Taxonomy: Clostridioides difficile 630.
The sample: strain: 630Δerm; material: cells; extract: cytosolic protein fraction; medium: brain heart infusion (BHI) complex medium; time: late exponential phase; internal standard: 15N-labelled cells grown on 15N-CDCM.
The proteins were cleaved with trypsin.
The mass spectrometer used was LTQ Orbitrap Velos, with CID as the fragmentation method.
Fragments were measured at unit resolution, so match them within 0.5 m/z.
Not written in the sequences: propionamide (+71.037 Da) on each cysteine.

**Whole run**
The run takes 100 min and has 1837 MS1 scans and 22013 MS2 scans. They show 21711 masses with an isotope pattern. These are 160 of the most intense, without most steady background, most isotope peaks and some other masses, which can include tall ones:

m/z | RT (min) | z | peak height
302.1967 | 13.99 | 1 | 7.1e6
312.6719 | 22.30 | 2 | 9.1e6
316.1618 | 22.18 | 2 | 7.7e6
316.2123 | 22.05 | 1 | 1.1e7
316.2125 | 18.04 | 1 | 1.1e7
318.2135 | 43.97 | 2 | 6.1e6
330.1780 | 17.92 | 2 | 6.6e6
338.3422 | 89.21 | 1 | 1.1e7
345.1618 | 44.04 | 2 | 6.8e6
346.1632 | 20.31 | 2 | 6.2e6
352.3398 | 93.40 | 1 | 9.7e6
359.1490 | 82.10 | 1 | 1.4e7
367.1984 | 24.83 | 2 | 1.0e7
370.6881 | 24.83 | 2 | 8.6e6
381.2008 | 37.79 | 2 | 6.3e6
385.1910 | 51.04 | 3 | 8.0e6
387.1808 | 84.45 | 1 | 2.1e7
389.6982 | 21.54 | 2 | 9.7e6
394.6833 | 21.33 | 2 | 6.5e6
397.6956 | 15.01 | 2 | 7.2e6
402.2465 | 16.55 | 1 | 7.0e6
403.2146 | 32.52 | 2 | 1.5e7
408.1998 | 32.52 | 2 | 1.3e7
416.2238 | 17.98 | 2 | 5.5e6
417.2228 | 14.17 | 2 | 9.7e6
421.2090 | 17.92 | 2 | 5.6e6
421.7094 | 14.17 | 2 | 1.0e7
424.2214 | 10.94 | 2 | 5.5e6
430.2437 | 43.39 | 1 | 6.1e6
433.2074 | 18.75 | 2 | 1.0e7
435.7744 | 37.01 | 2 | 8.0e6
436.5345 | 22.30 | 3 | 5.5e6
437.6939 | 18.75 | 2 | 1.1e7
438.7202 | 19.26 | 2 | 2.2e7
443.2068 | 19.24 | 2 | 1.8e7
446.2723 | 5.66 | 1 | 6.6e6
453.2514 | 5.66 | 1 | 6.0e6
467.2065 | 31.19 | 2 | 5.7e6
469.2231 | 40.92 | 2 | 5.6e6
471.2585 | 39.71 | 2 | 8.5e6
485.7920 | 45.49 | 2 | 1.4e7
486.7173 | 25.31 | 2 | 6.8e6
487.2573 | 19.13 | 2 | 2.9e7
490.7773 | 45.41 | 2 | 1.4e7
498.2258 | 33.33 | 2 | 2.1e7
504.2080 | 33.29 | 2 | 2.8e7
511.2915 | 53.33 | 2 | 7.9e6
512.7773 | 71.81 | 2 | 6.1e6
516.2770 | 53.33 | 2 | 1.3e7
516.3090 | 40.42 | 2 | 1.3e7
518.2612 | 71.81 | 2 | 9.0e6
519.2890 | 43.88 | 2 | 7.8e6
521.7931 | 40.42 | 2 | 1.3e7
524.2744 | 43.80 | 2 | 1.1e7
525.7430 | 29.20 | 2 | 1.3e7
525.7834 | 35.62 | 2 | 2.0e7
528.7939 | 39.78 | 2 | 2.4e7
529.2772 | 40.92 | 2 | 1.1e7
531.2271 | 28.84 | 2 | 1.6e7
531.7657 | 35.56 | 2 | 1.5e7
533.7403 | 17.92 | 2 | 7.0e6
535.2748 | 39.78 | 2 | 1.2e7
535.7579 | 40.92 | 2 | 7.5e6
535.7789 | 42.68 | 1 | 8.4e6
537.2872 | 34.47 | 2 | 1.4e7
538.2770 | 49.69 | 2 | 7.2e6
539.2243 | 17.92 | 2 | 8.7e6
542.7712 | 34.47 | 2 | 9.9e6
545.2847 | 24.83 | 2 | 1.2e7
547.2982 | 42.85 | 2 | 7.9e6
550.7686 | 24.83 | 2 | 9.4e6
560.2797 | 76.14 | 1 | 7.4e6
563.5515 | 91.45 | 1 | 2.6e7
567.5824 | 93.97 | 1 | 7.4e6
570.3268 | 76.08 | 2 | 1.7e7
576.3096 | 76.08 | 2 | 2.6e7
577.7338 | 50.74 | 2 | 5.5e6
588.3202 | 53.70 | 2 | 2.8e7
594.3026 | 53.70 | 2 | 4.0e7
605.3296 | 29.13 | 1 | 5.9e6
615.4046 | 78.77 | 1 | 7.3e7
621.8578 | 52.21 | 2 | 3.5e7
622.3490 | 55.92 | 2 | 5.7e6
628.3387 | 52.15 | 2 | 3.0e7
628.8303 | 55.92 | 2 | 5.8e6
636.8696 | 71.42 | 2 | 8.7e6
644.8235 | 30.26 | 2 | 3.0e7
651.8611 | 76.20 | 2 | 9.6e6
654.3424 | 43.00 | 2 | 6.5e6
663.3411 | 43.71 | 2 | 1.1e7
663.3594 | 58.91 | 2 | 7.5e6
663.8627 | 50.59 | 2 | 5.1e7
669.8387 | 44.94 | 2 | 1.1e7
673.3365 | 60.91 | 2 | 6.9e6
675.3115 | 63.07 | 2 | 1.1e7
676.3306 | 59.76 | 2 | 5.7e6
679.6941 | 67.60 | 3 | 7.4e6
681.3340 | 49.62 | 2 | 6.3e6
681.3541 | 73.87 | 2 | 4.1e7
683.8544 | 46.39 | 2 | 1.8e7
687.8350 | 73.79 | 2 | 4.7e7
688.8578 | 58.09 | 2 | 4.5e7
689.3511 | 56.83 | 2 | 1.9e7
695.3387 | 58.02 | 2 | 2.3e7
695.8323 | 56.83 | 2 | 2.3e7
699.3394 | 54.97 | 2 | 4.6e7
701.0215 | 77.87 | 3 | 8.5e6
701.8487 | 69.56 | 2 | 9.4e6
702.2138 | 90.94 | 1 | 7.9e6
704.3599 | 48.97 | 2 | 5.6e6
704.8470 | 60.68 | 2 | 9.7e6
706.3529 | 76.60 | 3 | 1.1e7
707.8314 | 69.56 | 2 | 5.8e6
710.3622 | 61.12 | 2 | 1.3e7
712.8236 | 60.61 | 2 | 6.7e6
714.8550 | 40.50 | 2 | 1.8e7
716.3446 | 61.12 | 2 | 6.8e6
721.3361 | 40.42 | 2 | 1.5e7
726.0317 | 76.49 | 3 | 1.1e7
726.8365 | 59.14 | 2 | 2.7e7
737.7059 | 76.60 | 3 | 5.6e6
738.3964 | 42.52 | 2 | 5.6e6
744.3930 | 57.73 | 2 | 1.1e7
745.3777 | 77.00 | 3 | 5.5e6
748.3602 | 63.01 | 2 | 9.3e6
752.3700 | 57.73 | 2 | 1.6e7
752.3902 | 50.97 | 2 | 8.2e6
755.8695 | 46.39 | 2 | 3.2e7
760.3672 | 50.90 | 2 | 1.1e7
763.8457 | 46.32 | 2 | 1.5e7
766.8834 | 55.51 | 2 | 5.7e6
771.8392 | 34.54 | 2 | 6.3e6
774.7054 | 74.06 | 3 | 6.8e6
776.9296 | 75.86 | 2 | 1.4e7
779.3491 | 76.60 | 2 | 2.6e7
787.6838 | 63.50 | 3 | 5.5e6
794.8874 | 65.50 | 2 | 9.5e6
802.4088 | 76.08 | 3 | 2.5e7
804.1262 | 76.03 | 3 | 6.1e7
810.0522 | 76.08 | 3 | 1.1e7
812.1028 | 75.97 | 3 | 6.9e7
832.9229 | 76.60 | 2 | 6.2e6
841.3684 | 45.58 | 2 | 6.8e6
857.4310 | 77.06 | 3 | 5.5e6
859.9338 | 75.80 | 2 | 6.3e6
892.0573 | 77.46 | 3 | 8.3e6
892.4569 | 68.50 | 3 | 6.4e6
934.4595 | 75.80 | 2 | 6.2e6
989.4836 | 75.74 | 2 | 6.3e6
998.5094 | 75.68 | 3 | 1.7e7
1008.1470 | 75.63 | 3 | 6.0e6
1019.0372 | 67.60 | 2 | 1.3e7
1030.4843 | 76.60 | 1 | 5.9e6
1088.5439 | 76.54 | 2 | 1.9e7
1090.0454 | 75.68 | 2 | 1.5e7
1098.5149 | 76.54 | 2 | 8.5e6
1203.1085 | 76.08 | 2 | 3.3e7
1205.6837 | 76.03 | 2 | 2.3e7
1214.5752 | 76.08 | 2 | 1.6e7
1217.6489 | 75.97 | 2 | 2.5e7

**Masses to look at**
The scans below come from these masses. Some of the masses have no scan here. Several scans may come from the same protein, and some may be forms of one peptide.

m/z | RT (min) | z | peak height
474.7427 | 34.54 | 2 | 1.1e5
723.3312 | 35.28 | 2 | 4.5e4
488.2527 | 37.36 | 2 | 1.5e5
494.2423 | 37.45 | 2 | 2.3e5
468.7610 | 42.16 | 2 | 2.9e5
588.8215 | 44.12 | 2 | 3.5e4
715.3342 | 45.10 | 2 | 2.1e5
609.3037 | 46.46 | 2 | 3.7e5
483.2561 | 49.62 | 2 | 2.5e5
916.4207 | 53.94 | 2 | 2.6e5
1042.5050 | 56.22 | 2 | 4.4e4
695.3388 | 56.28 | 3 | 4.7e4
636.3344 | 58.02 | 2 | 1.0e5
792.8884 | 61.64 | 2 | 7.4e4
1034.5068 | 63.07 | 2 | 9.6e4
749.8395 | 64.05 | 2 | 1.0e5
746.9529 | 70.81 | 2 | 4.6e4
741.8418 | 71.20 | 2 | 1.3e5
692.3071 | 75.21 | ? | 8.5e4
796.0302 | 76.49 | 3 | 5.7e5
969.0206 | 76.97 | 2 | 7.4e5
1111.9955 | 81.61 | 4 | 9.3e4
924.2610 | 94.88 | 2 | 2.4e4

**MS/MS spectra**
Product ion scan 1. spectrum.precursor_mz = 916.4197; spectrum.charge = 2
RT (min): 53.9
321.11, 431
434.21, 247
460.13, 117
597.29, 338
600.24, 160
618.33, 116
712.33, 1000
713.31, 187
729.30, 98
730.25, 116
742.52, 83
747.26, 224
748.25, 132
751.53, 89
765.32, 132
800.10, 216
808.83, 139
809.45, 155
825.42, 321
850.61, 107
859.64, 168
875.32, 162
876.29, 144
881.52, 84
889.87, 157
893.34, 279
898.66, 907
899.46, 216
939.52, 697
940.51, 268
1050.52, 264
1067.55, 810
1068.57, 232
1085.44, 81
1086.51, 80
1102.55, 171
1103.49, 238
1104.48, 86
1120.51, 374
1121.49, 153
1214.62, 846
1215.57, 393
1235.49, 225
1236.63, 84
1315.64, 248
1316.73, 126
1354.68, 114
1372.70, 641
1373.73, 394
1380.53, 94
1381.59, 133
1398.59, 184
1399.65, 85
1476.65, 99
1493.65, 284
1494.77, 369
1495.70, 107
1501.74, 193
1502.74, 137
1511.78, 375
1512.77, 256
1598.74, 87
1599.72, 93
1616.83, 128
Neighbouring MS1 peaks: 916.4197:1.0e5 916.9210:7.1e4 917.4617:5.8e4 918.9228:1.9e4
Peak assignments: 321.11 y_3, 434.21 y_4, 460.13 b_4, 597.29 y_5, 600.24 b_6-H2O, 618.33 b_6, 712.33 y_6, 713.31 y_6 13C, 742.52 y_13-H2O(2+), 747.26 b_7-H2O, 751.53 y_13(2+), 765.32 b_7, 808.83 y_14(2+), 825.42 y_7, 859.64 y_15(2+), 875.32 b_8-H2O, 893.34 b_8, 939.52 y_8, 940.51 y_8 13C, 1050.52 y_9-NH3, 1067.55 y_9, 1068.57 y_9 13C, 1102.55 b_10-H2O, 1103.49 b_10-NH3, 1104.48 b_10-NH3 13C, 1120.51 b_10, 1121.49 b_10 13C, 1214.62 y_10, 1215.57 y_10 13C, 1235.49 b_11, 1236.63 b_11 13C, 1315.64 y_11, 1316.73 y_11 13C, 1354.68 y_12-H2O, 1372.70 y_12, 1373.73 y_12 13C, 1380.53 b_12-H2O, 1381.59 b_12-NH3, 1398.59 b_12, 1399.65 b_12 13C, 1493.65 b_13-H2O, 1501.74 y_13, 1502.74 y_13 13C, 1511.78 b_13, 1512.77 b_13 13C, 1598.74 b_14 or y_14-H2O, 1599.72 y_14-NH3, 1616.83 y_14
Best match: NTDEGTFQNIDYISSK, 0.99
Source protein: Transcription-repair-coupling factor (mfd, Q181A0)

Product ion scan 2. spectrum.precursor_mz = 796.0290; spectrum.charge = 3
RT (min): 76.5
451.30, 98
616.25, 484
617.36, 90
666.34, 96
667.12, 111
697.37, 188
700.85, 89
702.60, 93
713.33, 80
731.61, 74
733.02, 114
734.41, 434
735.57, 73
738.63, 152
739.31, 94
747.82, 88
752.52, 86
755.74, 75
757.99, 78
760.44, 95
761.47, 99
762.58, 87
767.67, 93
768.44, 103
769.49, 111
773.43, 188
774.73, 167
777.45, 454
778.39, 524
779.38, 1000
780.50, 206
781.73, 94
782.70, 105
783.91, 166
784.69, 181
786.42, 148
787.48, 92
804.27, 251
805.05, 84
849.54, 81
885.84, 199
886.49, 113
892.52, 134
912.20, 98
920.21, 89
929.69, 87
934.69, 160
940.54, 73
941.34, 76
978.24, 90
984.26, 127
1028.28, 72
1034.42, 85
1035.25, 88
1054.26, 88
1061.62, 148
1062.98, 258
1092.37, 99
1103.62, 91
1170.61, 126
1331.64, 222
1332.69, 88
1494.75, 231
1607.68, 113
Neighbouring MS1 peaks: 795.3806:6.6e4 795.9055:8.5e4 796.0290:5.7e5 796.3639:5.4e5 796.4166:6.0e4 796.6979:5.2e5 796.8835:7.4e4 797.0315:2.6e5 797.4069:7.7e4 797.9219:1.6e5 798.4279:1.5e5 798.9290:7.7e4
Peak assignments: 616.25 y_5, 617.36 y_5 13C, 666.34 b_11(2+), 697.37 b_6, 747.82 b_12(2+), 779.38 y_6, 780.50 y_6 13C, 892.52 y_7, 934.69 b_15(2+), 940.54 b_8, 1061.62 y_17(2+), 1103.62 b_9, 1170.61 y_9, 1331.64 b_11, 1332.69 b_11 13C, 1494.75 b_12, 1607.68 b_13
Best match: TYFEGVENYIDYIYPEENK, 0.99
Source protein: Transcription-repair-coupling factor (mfd, Q181A0)

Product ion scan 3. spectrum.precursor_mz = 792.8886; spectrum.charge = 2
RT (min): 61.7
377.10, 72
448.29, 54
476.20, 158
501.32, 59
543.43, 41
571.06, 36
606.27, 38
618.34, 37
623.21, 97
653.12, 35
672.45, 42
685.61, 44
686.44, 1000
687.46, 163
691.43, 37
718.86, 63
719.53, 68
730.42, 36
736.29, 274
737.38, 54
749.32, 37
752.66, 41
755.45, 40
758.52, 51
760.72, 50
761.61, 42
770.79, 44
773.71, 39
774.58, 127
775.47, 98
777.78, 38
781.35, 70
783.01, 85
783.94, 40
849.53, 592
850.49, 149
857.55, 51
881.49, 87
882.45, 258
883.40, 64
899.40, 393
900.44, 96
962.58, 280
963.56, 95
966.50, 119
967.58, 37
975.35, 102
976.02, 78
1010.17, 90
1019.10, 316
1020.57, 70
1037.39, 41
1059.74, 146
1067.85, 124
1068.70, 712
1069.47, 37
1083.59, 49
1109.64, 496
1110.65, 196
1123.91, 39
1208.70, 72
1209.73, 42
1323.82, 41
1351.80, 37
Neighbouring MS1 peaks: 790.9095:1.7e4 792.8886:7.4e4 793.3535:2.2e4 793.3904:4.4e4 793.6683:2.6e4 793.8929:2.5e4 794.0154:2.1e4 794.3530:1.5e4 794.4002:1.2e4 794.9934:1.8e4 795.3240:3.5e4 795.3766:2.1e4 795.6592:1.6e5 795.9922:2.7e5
Peak assignments: 377.10 b_3, 448.29 a_4, 476.20 b_4 or y_4, 606.27 b_5-NH3, 623.21 b_5, 686.44 y_6, 687.46 y_6 13C, 736.29 b_6, 737.38 b_6 13C, 849.53 y_7, 850.49 y_7 13C, 881.49 b_7-H2O, 882.45 b_7-NH3, 883.40 b_7-NH3 13C, 899.40 b_7, 900.44 b_7 13C, 962.58 y_8, 963.56 y_8 13C, 1109.64 y_9, 1110.65 y_9 13C, 1208.70 y_10, 1323.82 y_11, 1351.80 b_11
Best match: M(ox)NDVFLYPLQNSK, 0.99
Source protein: Transcription-repair-coupling factor (mfd, Q181A0)

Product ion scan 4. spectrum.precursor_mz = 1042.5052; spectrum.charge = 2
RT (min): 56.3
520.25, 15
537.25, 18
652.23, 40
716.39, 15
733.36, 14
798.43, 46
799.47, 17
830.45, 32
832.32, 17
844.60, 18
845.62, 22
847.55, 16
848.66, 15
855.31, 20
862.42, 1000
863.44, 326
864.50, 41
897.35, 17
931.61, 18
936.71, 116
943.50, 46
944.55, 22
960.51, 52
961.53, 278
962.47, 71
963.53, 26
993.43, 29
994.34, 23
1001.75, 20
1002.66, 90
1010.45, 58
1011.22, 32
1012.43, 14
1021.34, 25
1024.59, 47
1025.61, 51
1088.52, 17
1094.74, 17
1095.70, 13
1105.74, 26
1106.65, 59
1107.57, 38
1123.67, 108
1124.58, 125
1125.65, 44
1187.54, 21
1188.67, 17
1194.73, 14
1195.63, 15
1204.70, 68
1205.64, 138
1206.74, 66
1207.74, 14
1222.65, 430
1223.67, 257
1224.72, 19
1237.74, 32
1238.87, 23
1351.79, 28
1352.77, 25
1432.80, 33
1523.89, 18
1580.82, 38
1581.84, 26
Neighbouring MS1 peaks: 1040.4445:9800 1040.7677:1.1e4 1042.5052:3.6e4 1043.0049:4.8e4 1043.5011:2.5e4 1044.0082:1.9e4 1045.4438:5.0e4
Peak assignments: 537.25 y_4, 652.23 y_5, 716.39 b_7-NH3, 830.45 b_8-NH3, 862.42 y_7, 863.44 y_7 13C, 936.71 y_16(2+), 960.51 b_9, 961.53 y_8, 962.47 y_8 13C, 1123.67 b_10, 1124.58 y_9, 1125.65 y_9 13C, 1204.70 b_11-H2O, 1205.64 b_11-NH3, 1206.74 b_11-NH3 13C, 1222.65 b_11, 1223.67 b_11 13C, 1237.74 y_10, 1238.87 y_10 13C, 1351.79 y_11, 1352.77 y_11 13C, 1432.80 b_13, 1580.82 y_14, 1581.84 y_14 13C
Best match: IVYQGGDNLYVPIDQM(ox)DK, 0.99
Source protein: Transcription-repair-coupling factor (mfd, Q181A0)

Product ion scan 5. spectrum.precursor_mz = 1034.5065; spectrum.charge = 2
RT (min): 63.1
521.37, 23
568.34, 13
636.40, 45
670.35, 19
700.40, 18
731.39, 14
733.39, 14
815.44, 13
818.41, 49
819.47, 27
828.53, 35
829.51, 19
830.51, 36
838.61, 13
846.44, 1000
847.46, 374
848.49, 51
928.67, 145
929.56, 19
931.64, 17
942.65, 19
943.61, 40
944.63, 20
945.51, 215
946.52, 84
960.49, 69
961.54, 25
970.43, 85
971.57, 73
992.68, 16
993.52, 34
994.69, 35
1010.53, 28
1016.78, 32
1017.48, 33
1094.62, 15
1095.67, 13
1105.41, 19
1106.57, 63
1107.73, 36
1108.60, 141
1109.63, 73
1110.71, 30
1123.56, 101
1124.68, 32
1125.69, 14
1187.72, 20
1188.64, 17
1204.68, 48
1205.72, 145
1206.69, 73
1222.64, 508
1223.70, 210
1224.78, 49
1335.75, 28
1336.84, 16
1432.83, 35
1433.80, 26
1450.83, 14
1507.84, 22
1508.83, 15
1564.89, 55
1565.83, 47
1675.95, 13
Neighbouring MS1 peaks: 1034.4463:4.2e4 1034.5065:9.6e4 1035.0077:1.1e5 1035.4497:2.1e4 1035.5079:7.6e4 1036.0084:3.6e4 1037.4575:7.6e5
Relative to scan 4, this peptide measures about 16.00 Da lighter. The peaks in common include scan 4's b_9, b_10, b_11 and b_13. Moved by the same mass: scan 4's y_4 to 521.37, y_5 to 636.40, y_7 to 846.44, y_8 to 945.51, y_9 to 1108.60.
Peak assignments: 521.37 y_4, 636.40 y_5, 733.39 b_7, 828.53 y_7-H2O, 830.51 b_8-NH3, 846.44 y_7, 928.67 y_16(2+), 943.61 b_9-NH3, 944.63 b_9-NH3 13C, 945.51 y_8, 946.52 y_8 13C, 960.49 b_9, 961.54 b_9 13C, 1106.57 b_10-NH3, 1107.73 b_10-NH3 13C, 1108.60 y_9, 1109.63 y_9 13C, 1123.56 b_10, 1124.68 b_10 13C, 1205.72 b_11-NH3, 1206.69 b_11-NH3 13C, 1222.64 b_11, 1223.70 b_11 13C, 1335.75 y_11, 1336.84 y_11 13C, 1432.83 b_13, 1433.80 b_13 13C, 1507.84 y_13, 1508.83 y_13 13C, 1564.89 y_14, 1565.83 y_14 13C
Best match: IVYQGGDNLYVPIDQMDK, 0.99
Source protein: Transcription-repair-coupling factor (mfd, Q181A0)

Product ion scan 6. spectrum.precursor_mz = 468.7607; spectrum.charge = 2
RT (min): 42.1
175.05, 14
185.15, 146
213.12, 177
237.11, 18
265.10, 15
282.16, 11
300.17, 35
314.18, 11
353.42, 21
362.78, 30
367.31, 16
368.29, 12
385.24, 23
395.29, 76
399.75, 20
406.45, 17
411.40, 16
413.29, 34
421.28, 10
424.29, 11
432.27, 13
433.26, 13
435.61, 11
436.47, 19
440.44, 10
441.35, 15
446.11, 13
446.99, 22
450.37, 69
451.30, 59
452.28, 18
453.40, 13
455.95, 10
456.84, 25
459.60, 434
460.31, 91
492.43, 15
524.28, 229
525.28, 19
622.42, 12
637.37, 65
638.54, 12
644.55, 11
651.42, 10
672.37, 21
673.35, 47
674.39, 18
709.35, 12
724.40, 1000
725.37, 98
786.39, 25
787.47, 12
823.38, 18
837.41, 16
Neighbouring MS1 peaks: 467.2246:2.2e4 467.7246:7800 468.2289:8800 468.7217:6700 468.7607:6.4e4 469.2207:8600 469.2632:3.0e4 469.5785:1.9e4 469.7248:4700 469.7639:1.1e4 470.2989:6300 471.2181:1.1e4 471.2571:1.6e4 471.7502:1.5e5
Peak assignments: 185.15 a_2, 213.12 b_2, 300.17 b_3, 362.78 y_6(2+), 385.24 a_4, 395.29 b_4-H2O, 413.29 b_4, 459.60 parent-H2O(2+), 524.28 y_4, 525.28 y_4 13C, 637.37 y_5, 638.54 y_5 13C, 724.40 y_6, 725.37 y_6 13C
Best match: LVSLGYER, 0.99
Source protein: Transcription-repair-coupling factor (mfd, Q181A0)

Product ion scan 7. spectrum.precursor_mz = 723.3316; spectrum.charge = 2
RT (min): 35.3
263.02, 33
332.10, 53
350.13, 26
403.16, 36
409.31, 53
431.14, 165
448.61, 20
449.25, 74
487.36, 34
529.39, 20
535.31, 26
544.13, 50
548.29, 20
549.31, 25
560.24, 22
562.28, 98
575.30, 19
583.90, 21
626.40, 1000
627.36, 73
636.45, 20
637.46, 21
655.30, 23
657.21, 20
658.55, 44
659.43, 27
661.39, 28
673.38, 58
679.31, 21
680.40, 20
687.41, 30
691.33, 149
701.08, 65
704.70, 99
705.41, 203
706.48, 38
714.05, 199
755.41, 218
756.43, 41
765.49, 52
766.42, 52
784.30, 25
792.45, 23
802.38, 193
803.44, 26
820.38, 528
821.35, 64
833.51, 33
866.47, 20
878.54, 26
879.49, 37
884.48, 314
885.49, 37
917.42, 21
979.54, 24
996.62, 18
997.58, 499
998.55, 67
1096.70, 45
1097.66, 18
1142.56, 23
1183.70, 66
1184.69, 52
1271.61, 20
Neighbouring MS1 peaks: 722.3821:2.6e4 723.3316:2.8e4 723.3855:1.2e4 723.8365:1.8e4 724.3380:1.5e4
Peak assignments: 263.02 b_2, 332.10 b_3-H2O, 350.13 b_3, 431.14 b_4-H2O, 449.25 b_4, 529.39 y_4, 562.28 b_5, 626.40 y_5, 627.36 y_5 13C, 673.38 b_6-H2O, 691.33 b_6, 714.05 parent-H2O(2+), 755.41 y_6, 756.43 y_6 13C, 792.45 a_7, 802.38 b_7-H2O, 803.44 b_7-H2O 13C, 820.38 b_7, 821.35 b_7 13C, 866.47 y_7-H2O, 884.48 y_7, 885.49 y_7 13C, 917.42 b_8, 979.54 y_8-H2O, 997.58 y_8, 998.55 y_8 13C, 1096.70 y_9, 1097.66 y_9 13C, 1142.56 b_10, 1183.70 y_10, 1184.69 y_10 13C, 1271.61 b_11
Best match: DM(ox)SVIEEPPQER, 0.99
Source protein: Transcription-repair-coupling factor (mfd, Q181A0)

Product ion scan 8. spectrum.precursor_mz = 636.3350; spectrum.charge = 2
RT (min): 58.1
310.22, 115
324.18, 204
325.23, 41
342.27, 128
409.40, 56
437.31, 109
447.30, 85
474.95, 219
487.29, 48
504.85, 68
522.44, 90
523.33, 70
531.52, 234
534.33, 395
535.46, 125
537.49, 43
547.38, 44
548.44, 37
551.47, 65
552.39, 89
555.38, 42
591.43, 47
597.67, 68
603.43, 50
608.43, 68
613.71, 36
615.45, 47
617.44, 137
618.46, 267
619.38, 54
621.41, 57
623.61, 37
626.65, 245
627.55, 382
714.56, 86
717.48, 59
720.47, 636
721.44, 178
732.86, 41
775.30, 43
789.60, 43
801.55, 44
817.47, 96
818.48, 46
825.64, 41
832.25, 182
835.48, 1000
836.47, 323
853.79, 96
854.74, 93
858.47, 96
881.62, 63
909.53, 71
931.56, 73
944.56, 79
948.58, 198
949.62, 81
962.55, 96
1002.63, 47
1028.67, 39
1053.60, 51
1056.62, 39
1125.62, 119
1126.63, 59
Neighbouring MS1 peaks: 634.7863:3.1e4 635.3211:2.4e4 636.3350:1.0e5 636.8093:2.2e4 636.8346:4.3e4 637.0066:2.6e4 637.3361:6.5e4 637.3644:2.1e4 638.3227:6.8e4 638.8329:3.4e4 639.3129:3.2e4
Peak assignments: 310.22 y_2, 324.18 b_3, 437.31 b_4, 447.30 y_3, 474.95 y_8(2+), 522.44 y_9-H2O(2+), 531.52 y_9(2+), 534.33 y_4, 535.46 y_4 13C, 552.39 b_5, 615.45 y_5-H2O, 621.41 b_6-H2O, 627.55 parent-H2O(2+), 720.47 y_6, 817.47 y_7-H2O, 835.48 y_7, 836.47 y_7 13C, 931.56 y_8-NH3, 944.56 b_9-H2O, 948.58 y_8, 949.62 y_8 13C, 962.55 b_9, 1125.62 b_10, 1126.63 b_10 13C
Best match: (pyro)-QVLLDSVSHYK, 0.99
Source protein: Transcription-repair-coupling factor (mfd, Q181A0)

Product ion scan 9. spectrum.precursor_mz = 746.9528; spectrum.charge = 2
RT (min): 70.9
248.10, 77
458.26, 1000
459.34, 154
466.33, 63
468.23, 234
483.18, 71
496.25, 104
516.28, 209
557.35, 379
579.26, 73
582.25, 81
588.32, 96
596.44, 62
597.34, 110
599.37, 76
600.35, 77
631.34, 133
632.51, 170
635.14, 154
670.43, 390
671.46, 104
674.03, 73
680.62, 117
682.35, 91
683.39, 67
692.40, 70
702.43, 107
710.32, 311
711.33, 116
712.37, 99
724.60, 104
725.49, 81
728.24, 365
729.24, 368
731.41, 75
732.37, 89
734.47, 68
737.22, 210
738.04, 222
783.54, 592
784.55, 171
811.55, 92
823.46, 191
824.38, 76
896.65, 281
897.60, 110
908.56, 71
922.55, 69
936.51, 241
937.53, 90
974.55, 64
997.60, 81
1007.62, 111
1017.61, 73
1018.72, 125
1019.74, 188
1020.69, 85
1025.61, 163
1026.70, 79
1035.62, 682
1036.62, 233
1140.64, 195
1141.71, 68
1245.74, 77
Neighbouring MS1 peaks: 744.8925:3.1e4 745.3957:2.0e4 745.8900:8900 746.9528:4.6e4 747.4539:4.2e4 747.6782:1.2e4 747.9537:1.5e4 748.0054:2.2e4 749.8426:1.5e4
Peak assignments: 248.10 y_2, 458.26 y_4, 459.34 y_4 13C, 468.23 b_4, 557.35 y_5, 579.26 b_5-H2O, 597.34 b_5, 635.14 y_11(2+), 670.43 y_6, 671.46 y_6 13C, 674.03 b_12(2+), 682.35 a_6 or y_12-H2O(2+), 692.40 b_6-H2O, 710.32 b_6, 711.33 b_6 13C, 738.04 parent-H2O(2+), 783.54 y_7, 784.55 y_7 13C, 823.46 b_7, 824.38 b_7 13C, 896.65 y_8, 897.60 y_8 13C, 908.56 a_8, 936.51 b_8, 937.53 b_8 13C, 1007.62 y_9-H2O or a_9, 1017.61 b_9-H2O, 1025.61 y_9, 1026.70 y_9 13C, 1035.62 b_9, 1036.62 b_9 13C, 1140.64 y_10, 1141.71 y_10 13C, 1245.74 b_11
Best match: (pyro)-QLKDEILLVPITK, 0.99
Source protein: Transcription-repair-coupling factor (mfd, Q181A0)

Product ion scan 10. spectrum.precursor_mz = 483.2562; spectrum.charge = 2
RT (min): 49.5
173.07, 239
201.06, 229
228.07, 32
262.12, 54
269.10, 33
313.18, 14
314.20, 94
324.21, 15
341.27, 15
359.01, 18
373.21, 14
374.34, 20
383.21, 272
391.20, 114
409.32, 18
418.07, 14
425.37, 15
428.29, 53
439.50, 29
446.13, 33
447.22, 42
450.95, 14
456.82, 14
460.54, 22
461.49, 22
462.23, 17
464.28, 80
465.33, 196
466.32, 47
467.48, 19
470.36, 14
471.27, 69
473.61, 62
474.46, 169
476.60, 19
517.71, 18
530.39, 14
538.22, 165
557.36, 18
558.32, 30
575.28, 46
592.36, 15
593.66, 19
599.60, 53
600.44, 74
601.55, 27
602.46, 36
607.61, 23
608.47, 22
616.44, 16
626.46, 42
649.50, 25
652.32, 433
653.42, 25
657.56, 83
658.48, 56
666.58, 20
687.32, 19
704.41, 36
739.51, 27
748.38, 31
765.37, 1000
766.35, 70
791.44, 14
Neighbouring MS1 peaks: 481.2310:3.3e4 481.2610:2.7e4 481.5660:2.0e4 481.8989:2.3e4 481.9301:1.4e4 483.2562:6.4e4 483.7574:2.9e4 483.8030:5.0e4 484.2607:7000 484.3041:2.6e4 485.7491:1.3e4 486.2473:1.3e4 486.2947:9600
Peak assignments: 173.07 a_2, 201.06 b_2, 262.12 y_2, 314.20 b_3, 383.21 y_6(2+), 391.20 y_3, 428.29 b_4, 474.46 parent-H2O(2+), 538.22 y_4, 558.32 b_5-NH3, 575.28 b_5, 652.32 y_5, 653.42 y_5 13C, 704.41 b_6, 748.38 y_6-NH3, 765.37 y_6, 766.35 y_6 13C
Best match: SIINFESR, 0.99
Source protein: Transcription-repair-coupling factor (mfd, Q181A0)

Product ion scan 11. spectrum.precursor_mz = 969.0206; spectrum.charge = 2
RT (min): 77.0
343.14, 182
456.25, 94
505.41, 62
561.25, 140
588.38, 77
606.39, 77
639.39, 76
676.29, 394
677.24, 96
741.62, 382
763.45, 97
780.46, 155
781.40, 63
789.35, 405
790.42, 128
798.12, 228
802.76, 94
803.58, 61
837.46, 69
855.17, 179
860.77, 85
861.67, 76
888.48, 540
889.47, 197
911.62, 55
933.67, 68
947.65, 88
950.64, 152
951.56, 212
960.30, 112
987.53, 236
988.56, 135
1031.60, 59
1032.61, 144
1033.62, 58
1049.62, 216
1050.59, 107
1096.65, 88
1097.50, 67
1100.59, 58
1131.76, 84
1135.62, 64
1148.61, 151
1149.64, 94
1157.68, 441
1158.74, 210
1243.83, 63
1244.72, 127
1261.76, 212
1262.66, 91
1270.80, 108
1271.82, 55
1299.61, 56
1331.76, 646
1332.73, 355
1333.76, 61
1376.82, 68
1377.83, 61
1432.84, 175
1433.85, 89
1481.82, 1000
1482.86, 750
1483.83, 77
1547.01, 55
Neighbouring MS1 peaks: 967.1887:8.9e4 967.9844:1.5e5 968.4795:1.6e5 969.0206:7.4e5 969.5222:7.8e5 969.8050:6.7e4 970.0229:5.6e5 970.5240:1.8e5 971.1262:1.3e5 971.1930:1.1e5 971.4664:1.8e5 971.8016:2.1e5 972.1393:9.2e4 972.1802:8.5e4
Peak assignments: 343.14 b_3, 456.25 b_4, 561.25 y_4, 639.39 a_6, 676.29 y_5, 677.24 y_5 13C, 741.62 y_13(2+), 763.45 b_7-NH3, 780.46 b_7, 781.40 b_7 13C, 789.35 y_6, 790.42 y_6 13C, 798.12 y_14(2+), 837.46 b_8, 855.17 y_15(2+), 888.48 y_7, 889.47 y_7 13C, 911.62 y_16(2+), 933.67 b_9-NH3, 950.64 b_9, 960.30 parent-H2O(2+), 987.53 y_8, 988.56 y_8 13C, 1031.60 b_10-H2O, 1032.61 b_10-NH3, 1033.62 b_10-NH3 13C, 1049.62 b_10, 1050.59 b_10 13C, 1100.59 y_9, 1131.76 b_11-NH3, 1148.61 b_11, 1149.64 b_11 13C, 1157.68 y_10, 1158.74 y_10 13C, 1243.83 b_12-H2O, 1244.72 b_12-NH3, 1261.76 b_12, 1262.66 b_12 13C, 1270.80 y_11, 1271.82 y_11 13C, 1376.82 b_13, 1377.83 b_13 13C, 1481.82 y_13, 1482.86 y_13 13C
Best match: DINLPNLGLVVIDEEQR, 0.99
Source protein: Transcription-repair-coupling factor (mfd, Q181A0)

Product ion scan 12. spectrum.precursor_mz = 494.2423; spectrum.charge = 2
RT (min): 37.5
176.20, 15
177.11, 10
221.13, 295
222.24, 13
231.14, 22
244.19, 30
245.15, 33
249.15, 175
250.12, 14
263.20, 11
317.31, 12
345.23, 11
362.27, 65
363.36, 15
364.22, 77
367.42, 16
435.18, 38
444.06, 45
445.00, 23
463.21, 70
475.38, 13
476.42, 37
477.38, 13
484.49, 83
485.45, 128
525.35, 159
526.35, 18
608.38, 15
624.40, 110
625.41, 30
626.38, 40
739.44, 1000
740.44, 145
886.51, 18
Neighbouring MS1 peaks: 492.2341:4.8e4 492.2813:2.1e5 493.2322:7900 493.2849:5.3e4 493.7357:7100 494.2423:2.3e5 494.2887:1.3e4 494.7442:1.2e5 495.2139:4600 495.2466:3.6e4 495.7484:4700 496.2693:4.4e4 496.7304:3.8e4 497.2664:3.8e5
Peak assignments: 221.13 a_2, 231.14 b_2-H2O, 249.15 b_2, 362.27 y_3, 363.36 y_3 13C, 364.22 b_3, 444.06 y_7(2+), 463.21 b_4, 485.45 parent-H2O(2+), 525.35 y_4, 526.35 y_4 13C, 608.38 b_5-H2O, 624.40 y_5, 625.41 y_5 13C, 626.38 b_5, 739.44 y_6, 740.44 y_6 13C
Best match: TFDVYSQK, 0.99
Source protein: Transcription-repair-coupling factor (mfd, Q181A0)

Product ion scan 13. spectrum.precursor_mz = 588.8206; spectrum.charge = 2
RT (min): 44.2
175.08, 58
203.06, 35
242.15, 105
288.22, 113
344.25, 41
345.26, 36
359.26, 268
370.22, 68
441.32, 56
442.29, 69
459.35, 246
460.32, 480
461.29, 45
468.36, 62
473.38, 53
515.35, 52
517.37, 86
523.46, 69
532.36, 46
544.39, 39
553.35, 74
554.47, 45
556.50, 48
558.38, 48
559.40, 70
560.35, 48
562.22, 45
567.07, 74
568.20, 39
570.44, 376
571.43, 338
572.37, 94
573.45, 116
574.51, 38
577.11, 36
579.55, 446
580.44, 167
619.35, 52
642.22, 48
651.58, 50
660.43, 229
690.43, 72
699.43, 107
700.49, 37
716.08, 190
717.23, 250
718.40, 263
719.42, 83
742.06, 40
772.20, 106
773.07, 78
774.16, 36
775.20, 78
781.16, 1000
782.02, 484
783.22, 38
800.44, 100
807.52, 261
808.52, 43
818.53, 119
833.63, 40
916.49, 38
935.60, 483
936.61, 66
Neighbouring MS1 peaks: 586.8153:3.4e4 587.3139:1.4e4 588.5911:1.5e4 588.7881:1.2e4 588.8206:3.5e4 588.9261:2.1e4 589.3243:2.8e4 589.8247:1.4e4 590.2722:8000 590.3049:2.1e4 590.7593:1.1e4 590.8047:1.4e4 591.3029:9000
Peak assignments: 175.08 y_1, 242.15 b_2, 359.26 y_3, 370.22 b_3, 442.29 y_4-H2O, 459.35 y_8-H2O(2+), 460.32 y_4, 461.29 y_4 13C, 468.36 y_8(2+), 517.37 b_4, 532.36 y_9(2+), 573.45 y_5, 574.51 y_5 13C, 579.55 parent-H2O(2+), 660.43 y_6, 699.43 b_6-H2O, 800.44 b_7-H2O, 807.52 y_7, 808.52 y_7 13C, 818.53 b_7, 935.60 y_8, 936.61 y_8 13C
Best match: LQQFSITPSR, 0.99
Source protein: Transcription-repair-coupling factor (mfd, Q181A0)

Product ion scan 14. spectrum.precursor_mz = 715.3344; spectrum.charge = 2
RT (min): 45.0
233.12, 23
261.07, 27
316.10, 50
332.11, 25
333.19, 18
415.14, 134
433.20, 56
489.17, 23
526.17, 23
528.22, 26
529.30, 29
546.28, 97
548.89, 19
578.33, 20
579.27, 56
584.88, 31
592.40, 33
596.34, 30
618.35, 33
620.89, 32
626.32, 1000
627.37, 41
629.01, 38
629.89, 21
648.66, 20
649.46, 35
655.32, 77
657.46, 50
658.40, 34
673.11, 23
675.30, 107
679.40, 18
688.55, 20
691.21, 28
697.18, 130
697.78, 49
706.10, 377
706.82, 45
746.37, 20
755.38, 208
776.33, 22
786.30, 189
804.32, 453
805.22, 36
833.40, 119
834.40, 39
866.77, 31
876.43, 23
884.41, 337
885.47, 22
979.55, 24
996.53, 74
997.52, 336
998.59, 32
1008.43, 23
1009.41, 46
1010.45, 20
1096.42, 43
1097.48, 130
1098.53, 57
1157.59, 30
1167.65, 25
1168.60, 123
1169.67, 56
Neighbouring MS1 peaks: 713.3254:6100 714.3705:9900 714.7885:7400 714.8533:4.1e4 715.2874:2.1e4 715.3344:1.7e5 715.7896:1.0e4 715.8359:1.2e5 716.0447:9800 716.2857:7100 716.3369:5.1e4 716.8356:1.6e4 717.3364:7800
Against scan 7, this peptide measures about 15.99 Da lighter. Shared peaks include that scan's y_4, y_5, y_6, y_7 and y_8. Moved by the same mass: scan 7's b_4 to 433.20, b_5 to 546.28, b_6 to 675.30, b_7 to 804.32.
Peak assignments: 316.10 b_3-H2O, 415.14 b_4-H2O, 433.20 b_4, 528.22 b_5-H2O, 529.30 y_4, 546.28 b_5, 592.40 y_10(2+), 626.32 y_5, 627.37 y_5 13C, 675.30 b_6, 706.10 parent-H2O(2+), 755.38 y_6, 776.33 a_7, 786.30 b_7-H2O, 804.32 b_7, 805.22 b_7 13C, 884.41 y_7, 885.47 y_7 13C, 979.55 y_8-H2O, 997.52 y_8
Best match: DMSVIEEPPQER, 0.99
Source protein: Transcription-repair-coupling factor (mfd, Q181A0)

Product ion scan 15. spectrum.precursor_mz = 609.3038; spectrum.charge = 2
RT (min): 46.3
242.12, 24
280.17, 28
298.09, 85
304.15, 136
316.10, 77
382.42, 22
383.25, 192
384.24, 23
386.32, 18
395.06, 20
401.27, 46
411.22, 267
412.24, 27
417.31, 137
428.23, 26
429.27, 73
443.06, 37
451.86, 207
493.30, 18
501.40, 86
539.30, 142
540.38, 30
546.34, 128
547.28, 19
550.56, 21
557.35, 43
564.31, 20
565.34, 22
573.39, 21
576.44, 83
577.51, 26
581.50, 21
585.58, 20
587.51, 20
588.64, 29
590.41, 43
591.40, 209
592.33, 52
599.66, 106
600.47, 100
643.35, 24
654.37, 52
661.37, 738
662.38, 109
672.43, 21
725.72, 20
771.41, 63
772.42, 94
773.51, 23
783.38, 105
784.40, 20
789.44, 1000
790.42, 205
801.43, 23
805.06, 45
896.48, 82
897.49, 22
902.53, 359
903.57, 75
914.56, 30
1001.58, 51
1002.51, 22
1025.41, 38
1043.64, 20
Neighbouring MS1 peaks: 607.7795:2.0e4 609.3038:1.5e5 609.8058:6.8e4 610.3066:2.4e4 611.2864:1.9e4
Peak assignments: 298.09 b_3-H2O, 304.15 y_2, 316.10 b_3, 401.27 a_4, 411.22 b_4-H2O, 417.31 y_3, 429.27 b_4, 451.86 y_7(2+), 501.40 y_8(2+), 539.30 b_5-H2O, 546.34 y_4, 547.28 y_4 13C, 557.35 b_5, 643.35 y_5-H2O, 654.37 b_6-H2O, 661.37 y_5, 662.38 y_5 13C, 672.43 b_6, 771.41 y_6-H2O, 772.42 y_6-NH3, 783.38 b_7-H2O, 789.44 y_6, 790.42 y_6 13C, 801.43 b_7, 896.48 b_8-H2O, 902.53 y_7, 903.57 y_7 13C, 914.56 b_8, 1001.58 y_8, 1002.51 y_8 13C, 1043.64 b_9
Best match: ESVIQDEIER, 0.99
Source protein: Transcription-repair-coupling factor (mfd, Q181A0)

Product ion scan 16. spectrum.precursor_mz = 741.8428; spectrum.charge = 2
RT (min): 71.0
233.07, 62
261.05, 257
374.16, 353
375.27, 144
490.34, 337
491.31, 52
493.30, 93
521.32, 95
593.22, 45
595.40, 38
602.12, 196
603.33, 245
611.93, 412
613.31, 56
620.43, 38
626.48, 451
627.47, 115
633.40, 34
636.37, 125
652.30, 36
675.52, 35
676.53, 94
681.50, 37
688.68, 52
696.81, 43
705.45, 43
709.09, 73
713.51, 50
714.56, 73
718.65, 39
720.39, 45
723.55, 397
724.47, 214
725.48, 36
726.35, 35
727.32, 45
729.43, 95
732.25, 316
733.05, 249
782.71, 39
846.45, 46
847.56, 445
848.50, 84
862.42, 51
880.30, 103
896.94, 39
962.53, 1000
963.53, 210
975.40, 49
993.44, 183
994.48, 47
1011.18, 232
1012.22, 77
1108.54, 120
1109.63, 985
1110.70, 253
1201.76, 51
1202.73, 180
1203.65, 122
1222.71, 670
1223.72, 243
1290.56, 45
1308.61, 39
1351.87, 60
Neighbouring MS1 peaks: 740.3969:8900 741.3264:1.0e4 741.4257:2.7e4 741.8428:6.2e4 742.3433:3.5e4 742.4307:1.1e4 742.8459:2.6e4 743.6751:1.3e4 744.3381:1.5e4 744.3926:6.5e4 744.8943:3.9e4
Peak assignments: 233.07 a_2, 261.05 b_2, 374.16 b_3, 375.27 y_3, 490.34 y_4, 491.31 y_4 13C, 493.30 a_4, 521.32 b_4, 603.33 y_5, 611.93 y_10(2+), 636.37 b_5, 676.53 y_11(2+), 714.56 y_6-H2O, 847.56 y_7, 848.50 y_7 13C, 862.42 b_7-H2O, 880.30 b_7, 962.53 y_8, 963.53 y_8 13C, 975.40 b_8-H2O, 993.44 b_8, 994.48 b_8 13C, 1108.54 b_9, 1109.63 y_9, 1110.70 y_9 13C, 1222.71 y_10, 1223.72 y_10 13C, 1290.56 b_11-H2O, 1308.61 b_11
Best match: MELFDDEIDSIR, 0.99
Source protein: Transcription-repair-coupling factor (mfd, Q181A0)

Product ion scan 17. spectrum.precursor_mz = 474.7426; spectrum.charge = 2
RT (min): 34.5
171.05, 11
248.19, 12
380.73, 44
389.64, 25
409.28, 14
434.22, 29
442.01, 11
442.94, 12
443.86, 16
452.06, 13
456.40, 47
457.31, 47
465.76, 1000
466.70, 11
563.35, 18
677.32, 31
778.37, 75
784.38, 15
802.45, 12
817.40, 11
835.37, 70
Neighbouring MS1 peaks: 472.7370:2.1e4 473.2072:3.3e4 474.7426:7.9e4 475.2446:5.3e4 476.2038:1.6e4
Peak assignments: 248.19 y_2, 380.73 y_6-H2O(2+), 389.64 y_6(2+), 434.22 y_3, 465.76 parent-H2O(2+), 677.32 y_5, 778.37 y_6, 784.38 b_7-H2O, 817.40 y_7-H2O, 835.37 y_7
Best match: LGTNEWTK, 0.99
Source protein: Transcription-repair-coupling factor (mfd, Q181A0)

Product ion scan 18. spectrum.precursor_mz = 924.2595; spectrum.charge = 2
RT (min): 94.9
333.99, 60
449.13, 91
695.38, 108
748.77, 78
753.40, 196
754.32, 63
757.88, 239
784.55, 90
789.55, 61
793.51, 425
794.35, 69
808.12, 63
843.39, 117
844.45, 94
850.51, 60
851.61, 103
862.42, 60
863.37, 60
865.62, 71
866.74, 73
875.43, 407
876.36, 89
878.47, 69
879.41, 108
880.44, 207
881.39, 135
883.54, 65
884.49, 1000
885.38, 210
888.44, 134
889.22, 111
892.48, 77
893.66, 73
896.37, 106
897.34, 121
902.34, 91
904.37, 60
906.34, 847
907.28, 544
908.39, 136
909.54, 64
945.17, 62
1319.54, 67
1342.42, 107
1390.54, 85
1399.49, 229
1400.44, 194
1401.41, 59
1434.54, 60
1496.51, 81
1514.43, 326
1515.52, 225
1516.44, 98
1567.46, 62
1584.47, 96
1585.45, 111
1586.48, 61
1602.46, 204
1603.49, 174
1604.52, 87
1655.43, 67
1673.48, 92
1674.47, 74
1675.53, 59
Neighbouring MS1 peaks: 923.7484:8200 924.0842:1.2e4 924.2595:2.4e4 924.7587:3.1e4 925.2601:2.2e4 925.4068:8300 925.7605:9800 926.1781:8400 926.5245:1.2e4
Peak assignments: no assignments
Best match: no reliable match

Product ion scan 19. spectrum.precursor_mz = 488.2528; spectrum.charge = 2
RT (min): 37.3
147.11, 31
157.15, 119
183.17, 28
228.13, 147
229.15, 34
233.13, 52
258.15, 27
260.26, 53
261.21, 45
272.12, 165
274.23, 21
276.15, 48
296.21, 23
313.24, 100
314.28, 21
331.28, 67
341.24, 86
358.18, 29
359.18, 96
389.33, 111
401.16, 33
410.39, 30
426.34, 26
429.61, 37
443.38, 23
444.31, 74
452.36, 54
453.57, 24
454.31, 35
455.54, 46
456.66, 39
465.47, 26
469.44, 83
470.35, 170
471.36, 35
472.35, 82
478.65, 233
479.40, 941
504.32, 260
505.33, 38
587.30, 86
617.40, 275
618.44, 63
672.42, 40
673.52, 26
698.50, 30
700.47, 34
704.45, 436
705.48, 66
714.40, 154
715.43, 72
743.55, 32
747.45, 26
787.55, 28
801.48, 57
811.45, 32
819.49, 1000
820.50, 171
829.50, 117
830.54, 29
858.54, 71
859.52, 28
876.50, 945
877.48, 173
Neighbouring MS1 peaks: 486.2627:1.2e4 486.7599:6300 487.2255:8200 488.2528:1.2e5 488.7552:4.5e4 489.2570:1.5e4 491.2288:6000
Peak assignments: 147.11 y_1, 157.15 b_2, 272.12 b_3, 276.15 y_2, 341.24 b_4-H2O, 359.18 b_4, 389.33 y_3, 444.31 a_5, 454.31 b_5-H2O, 472.35 b_5, 479.40 parent-H2O(2+), 504.32 y_4, 505.33 y_4 13C, 587.30 b_6, 617.40 y_5, 618.44 y_5 13C, 672.42 a_7, 700.47 b_7, 704.45 y_6, 705.48 y_6 13C, 811.45 b_8-H2O, 819.49 y_7, 820.50 y_7 13C, 829.50 b_8, 830.54 b_8 13C, 858.54 y_8-H2O, 876.50 y_8, 877.48 y_8 13C
Best match: VGDSLDLEK, 0.99
Source protein: Transcription-repair-coupling factor (mfd, Q181A0)

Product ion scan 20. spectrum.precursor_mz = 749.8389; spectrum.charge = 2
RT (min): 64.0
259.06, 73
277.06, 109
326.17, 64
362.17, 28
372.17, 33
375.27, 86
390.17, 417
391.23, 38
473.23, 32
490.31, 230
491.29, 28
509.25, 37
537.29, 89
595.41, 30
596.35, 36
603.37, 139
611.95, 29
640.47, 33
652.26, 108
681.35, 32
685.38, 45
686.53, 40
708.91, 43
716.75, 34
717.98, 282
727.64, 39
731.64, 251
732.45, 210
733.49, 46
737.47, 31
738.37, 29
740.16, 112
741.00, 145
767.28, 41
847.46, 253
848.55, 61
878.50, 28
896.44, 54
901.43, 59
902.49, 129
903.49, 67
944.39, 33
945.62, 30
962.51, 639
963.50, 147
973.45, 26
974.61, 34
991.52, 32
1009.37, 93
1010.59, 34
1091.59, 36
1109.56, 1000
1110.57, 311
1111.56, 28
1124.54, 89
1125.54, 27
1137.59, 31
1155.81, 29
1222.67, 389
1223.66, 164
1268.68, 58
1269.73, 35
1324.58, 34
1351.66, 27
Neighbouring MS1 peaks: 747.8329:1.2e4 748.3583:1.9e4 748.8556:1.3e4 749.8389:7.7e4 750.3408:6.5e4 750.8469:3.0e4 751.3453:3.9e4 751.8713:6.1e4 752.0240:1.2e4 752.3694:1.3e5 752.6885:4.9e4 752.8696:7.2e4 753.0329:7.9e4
Against scan 16, the neutral mass is about 15.99 Da heavier. The peaks in common include that scan's y_3, y_4, y_5, y_7, y_8, y_9, y_10 and y_10(2+). Shifted by that mass: that scan's b_2 to 277.06, b_3 to 390.17, b_4 to 537.29, b_5 to 652.26, b_7 to 896.44.
Peak assignments: 259.06 b_2-H2O, 277.06 b_2, 362.17 a_3, 372.17 b_3-H2O, 375.27 y_3, 390.17 b_3, 391.23 b_3 13C, 490.31 y_4, 491.29 y_4 13C, 509.25 a_4, 537.29 b_4, 603.37 y_5, 611.95 y_10(2+), 652.26 b_5, 732.45 y_6, 733.49 y_6 13C, 741.00 parent-H2O(2+), 767.28 b_6, 847.46 y_7, 848.55 y_7 13C, 878.50 b_7-H2O, 896.44 b_7, 944.39 y_8-H2O, 962.51 y_8, 963.50 y_8 13C, 991.52 b_8-H2O, 1009.37 b_8, 1091.59 y_9-H2O, 1109.56 y_9, 1110.57 y_9 13C, 1124.54 b_9, 1125.54 b_9 13C, 1222.67 y_10, 1223.66 y_10 13C, 1324.58 b_11, 1351.66 y_11
Best match: M(ox)ELFDDEIDSIR, 0.99
Source protein: Transcription-repair-coupling factor (mfd, Q181A0)

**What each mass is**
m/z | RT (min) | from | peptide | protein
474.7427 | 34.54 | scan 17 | LGTNEWTK | mfd
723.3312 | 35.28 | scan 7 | DM(ox)SVIEEPPQER | mfd
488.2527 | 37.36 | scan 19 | VGDSLDLEK | mfd
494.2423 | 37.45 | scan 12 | TFDVYSQK | mfd
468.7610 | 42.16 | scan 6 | LVSLGYER | mfd
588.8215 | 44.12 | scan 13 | LQQFSITPSR | mfd
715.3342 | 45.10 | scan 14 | DMSVIEEPPQER | mfd
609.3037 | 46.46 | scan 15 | ESVIQDEIER | mfd
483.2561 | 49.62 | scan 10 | SIINFESR | mfd
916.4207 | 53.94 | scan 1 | NTDEGTFQNIDYISSK | mfd
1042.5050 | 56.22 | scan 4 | IVYQGGDNLYVPIDQM(ox)DK | mfd
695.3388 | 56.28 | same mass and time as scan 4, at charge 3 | IVYQGGDNLYVPIDQM(ox)DK | mfd
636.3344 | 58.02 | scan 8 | (pyro)-QVLLDSVSHYK | mfd
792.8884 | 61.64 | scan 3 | M(ox)NDVFLYPLQNSK | mfd
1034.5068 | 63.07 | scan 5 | IVYQGGDNLYVPIDQMDK | mfd
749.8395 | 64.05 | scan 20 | M(ox)ELFDDEIDSIR | mfd
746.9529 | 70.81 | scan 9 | (pyro)-QLKDEILLVPITK | mfd
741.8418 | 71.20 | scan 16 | MELFDDEIDSIR | mfd
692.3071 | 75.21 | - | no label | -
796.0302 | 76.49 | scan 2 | TYFEGVENYIDYIYPEENK | mfd
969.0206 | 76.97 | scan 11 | DINLPNLGLVVIDEEQR | mfd
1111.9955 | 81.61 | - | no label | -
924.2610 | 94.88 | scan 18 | no label | -

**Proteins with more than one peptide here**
- Scans 1, 2, 3, 4, 5, 6, 7, 8, 9, 10, 11, 12, 13, 14, 15, 16, 17, 19 and 20: 16 peptides of Transcription-repair-coupling factor (mfd, Q181A0). These scans cover residues 1-13, 133-152, 157-164, 194-213, 218-227, 249-283, 367-374, 526-543, 560-567, 732-748, 787-798, 810-819 and 1090-1102 of its 1128 residues.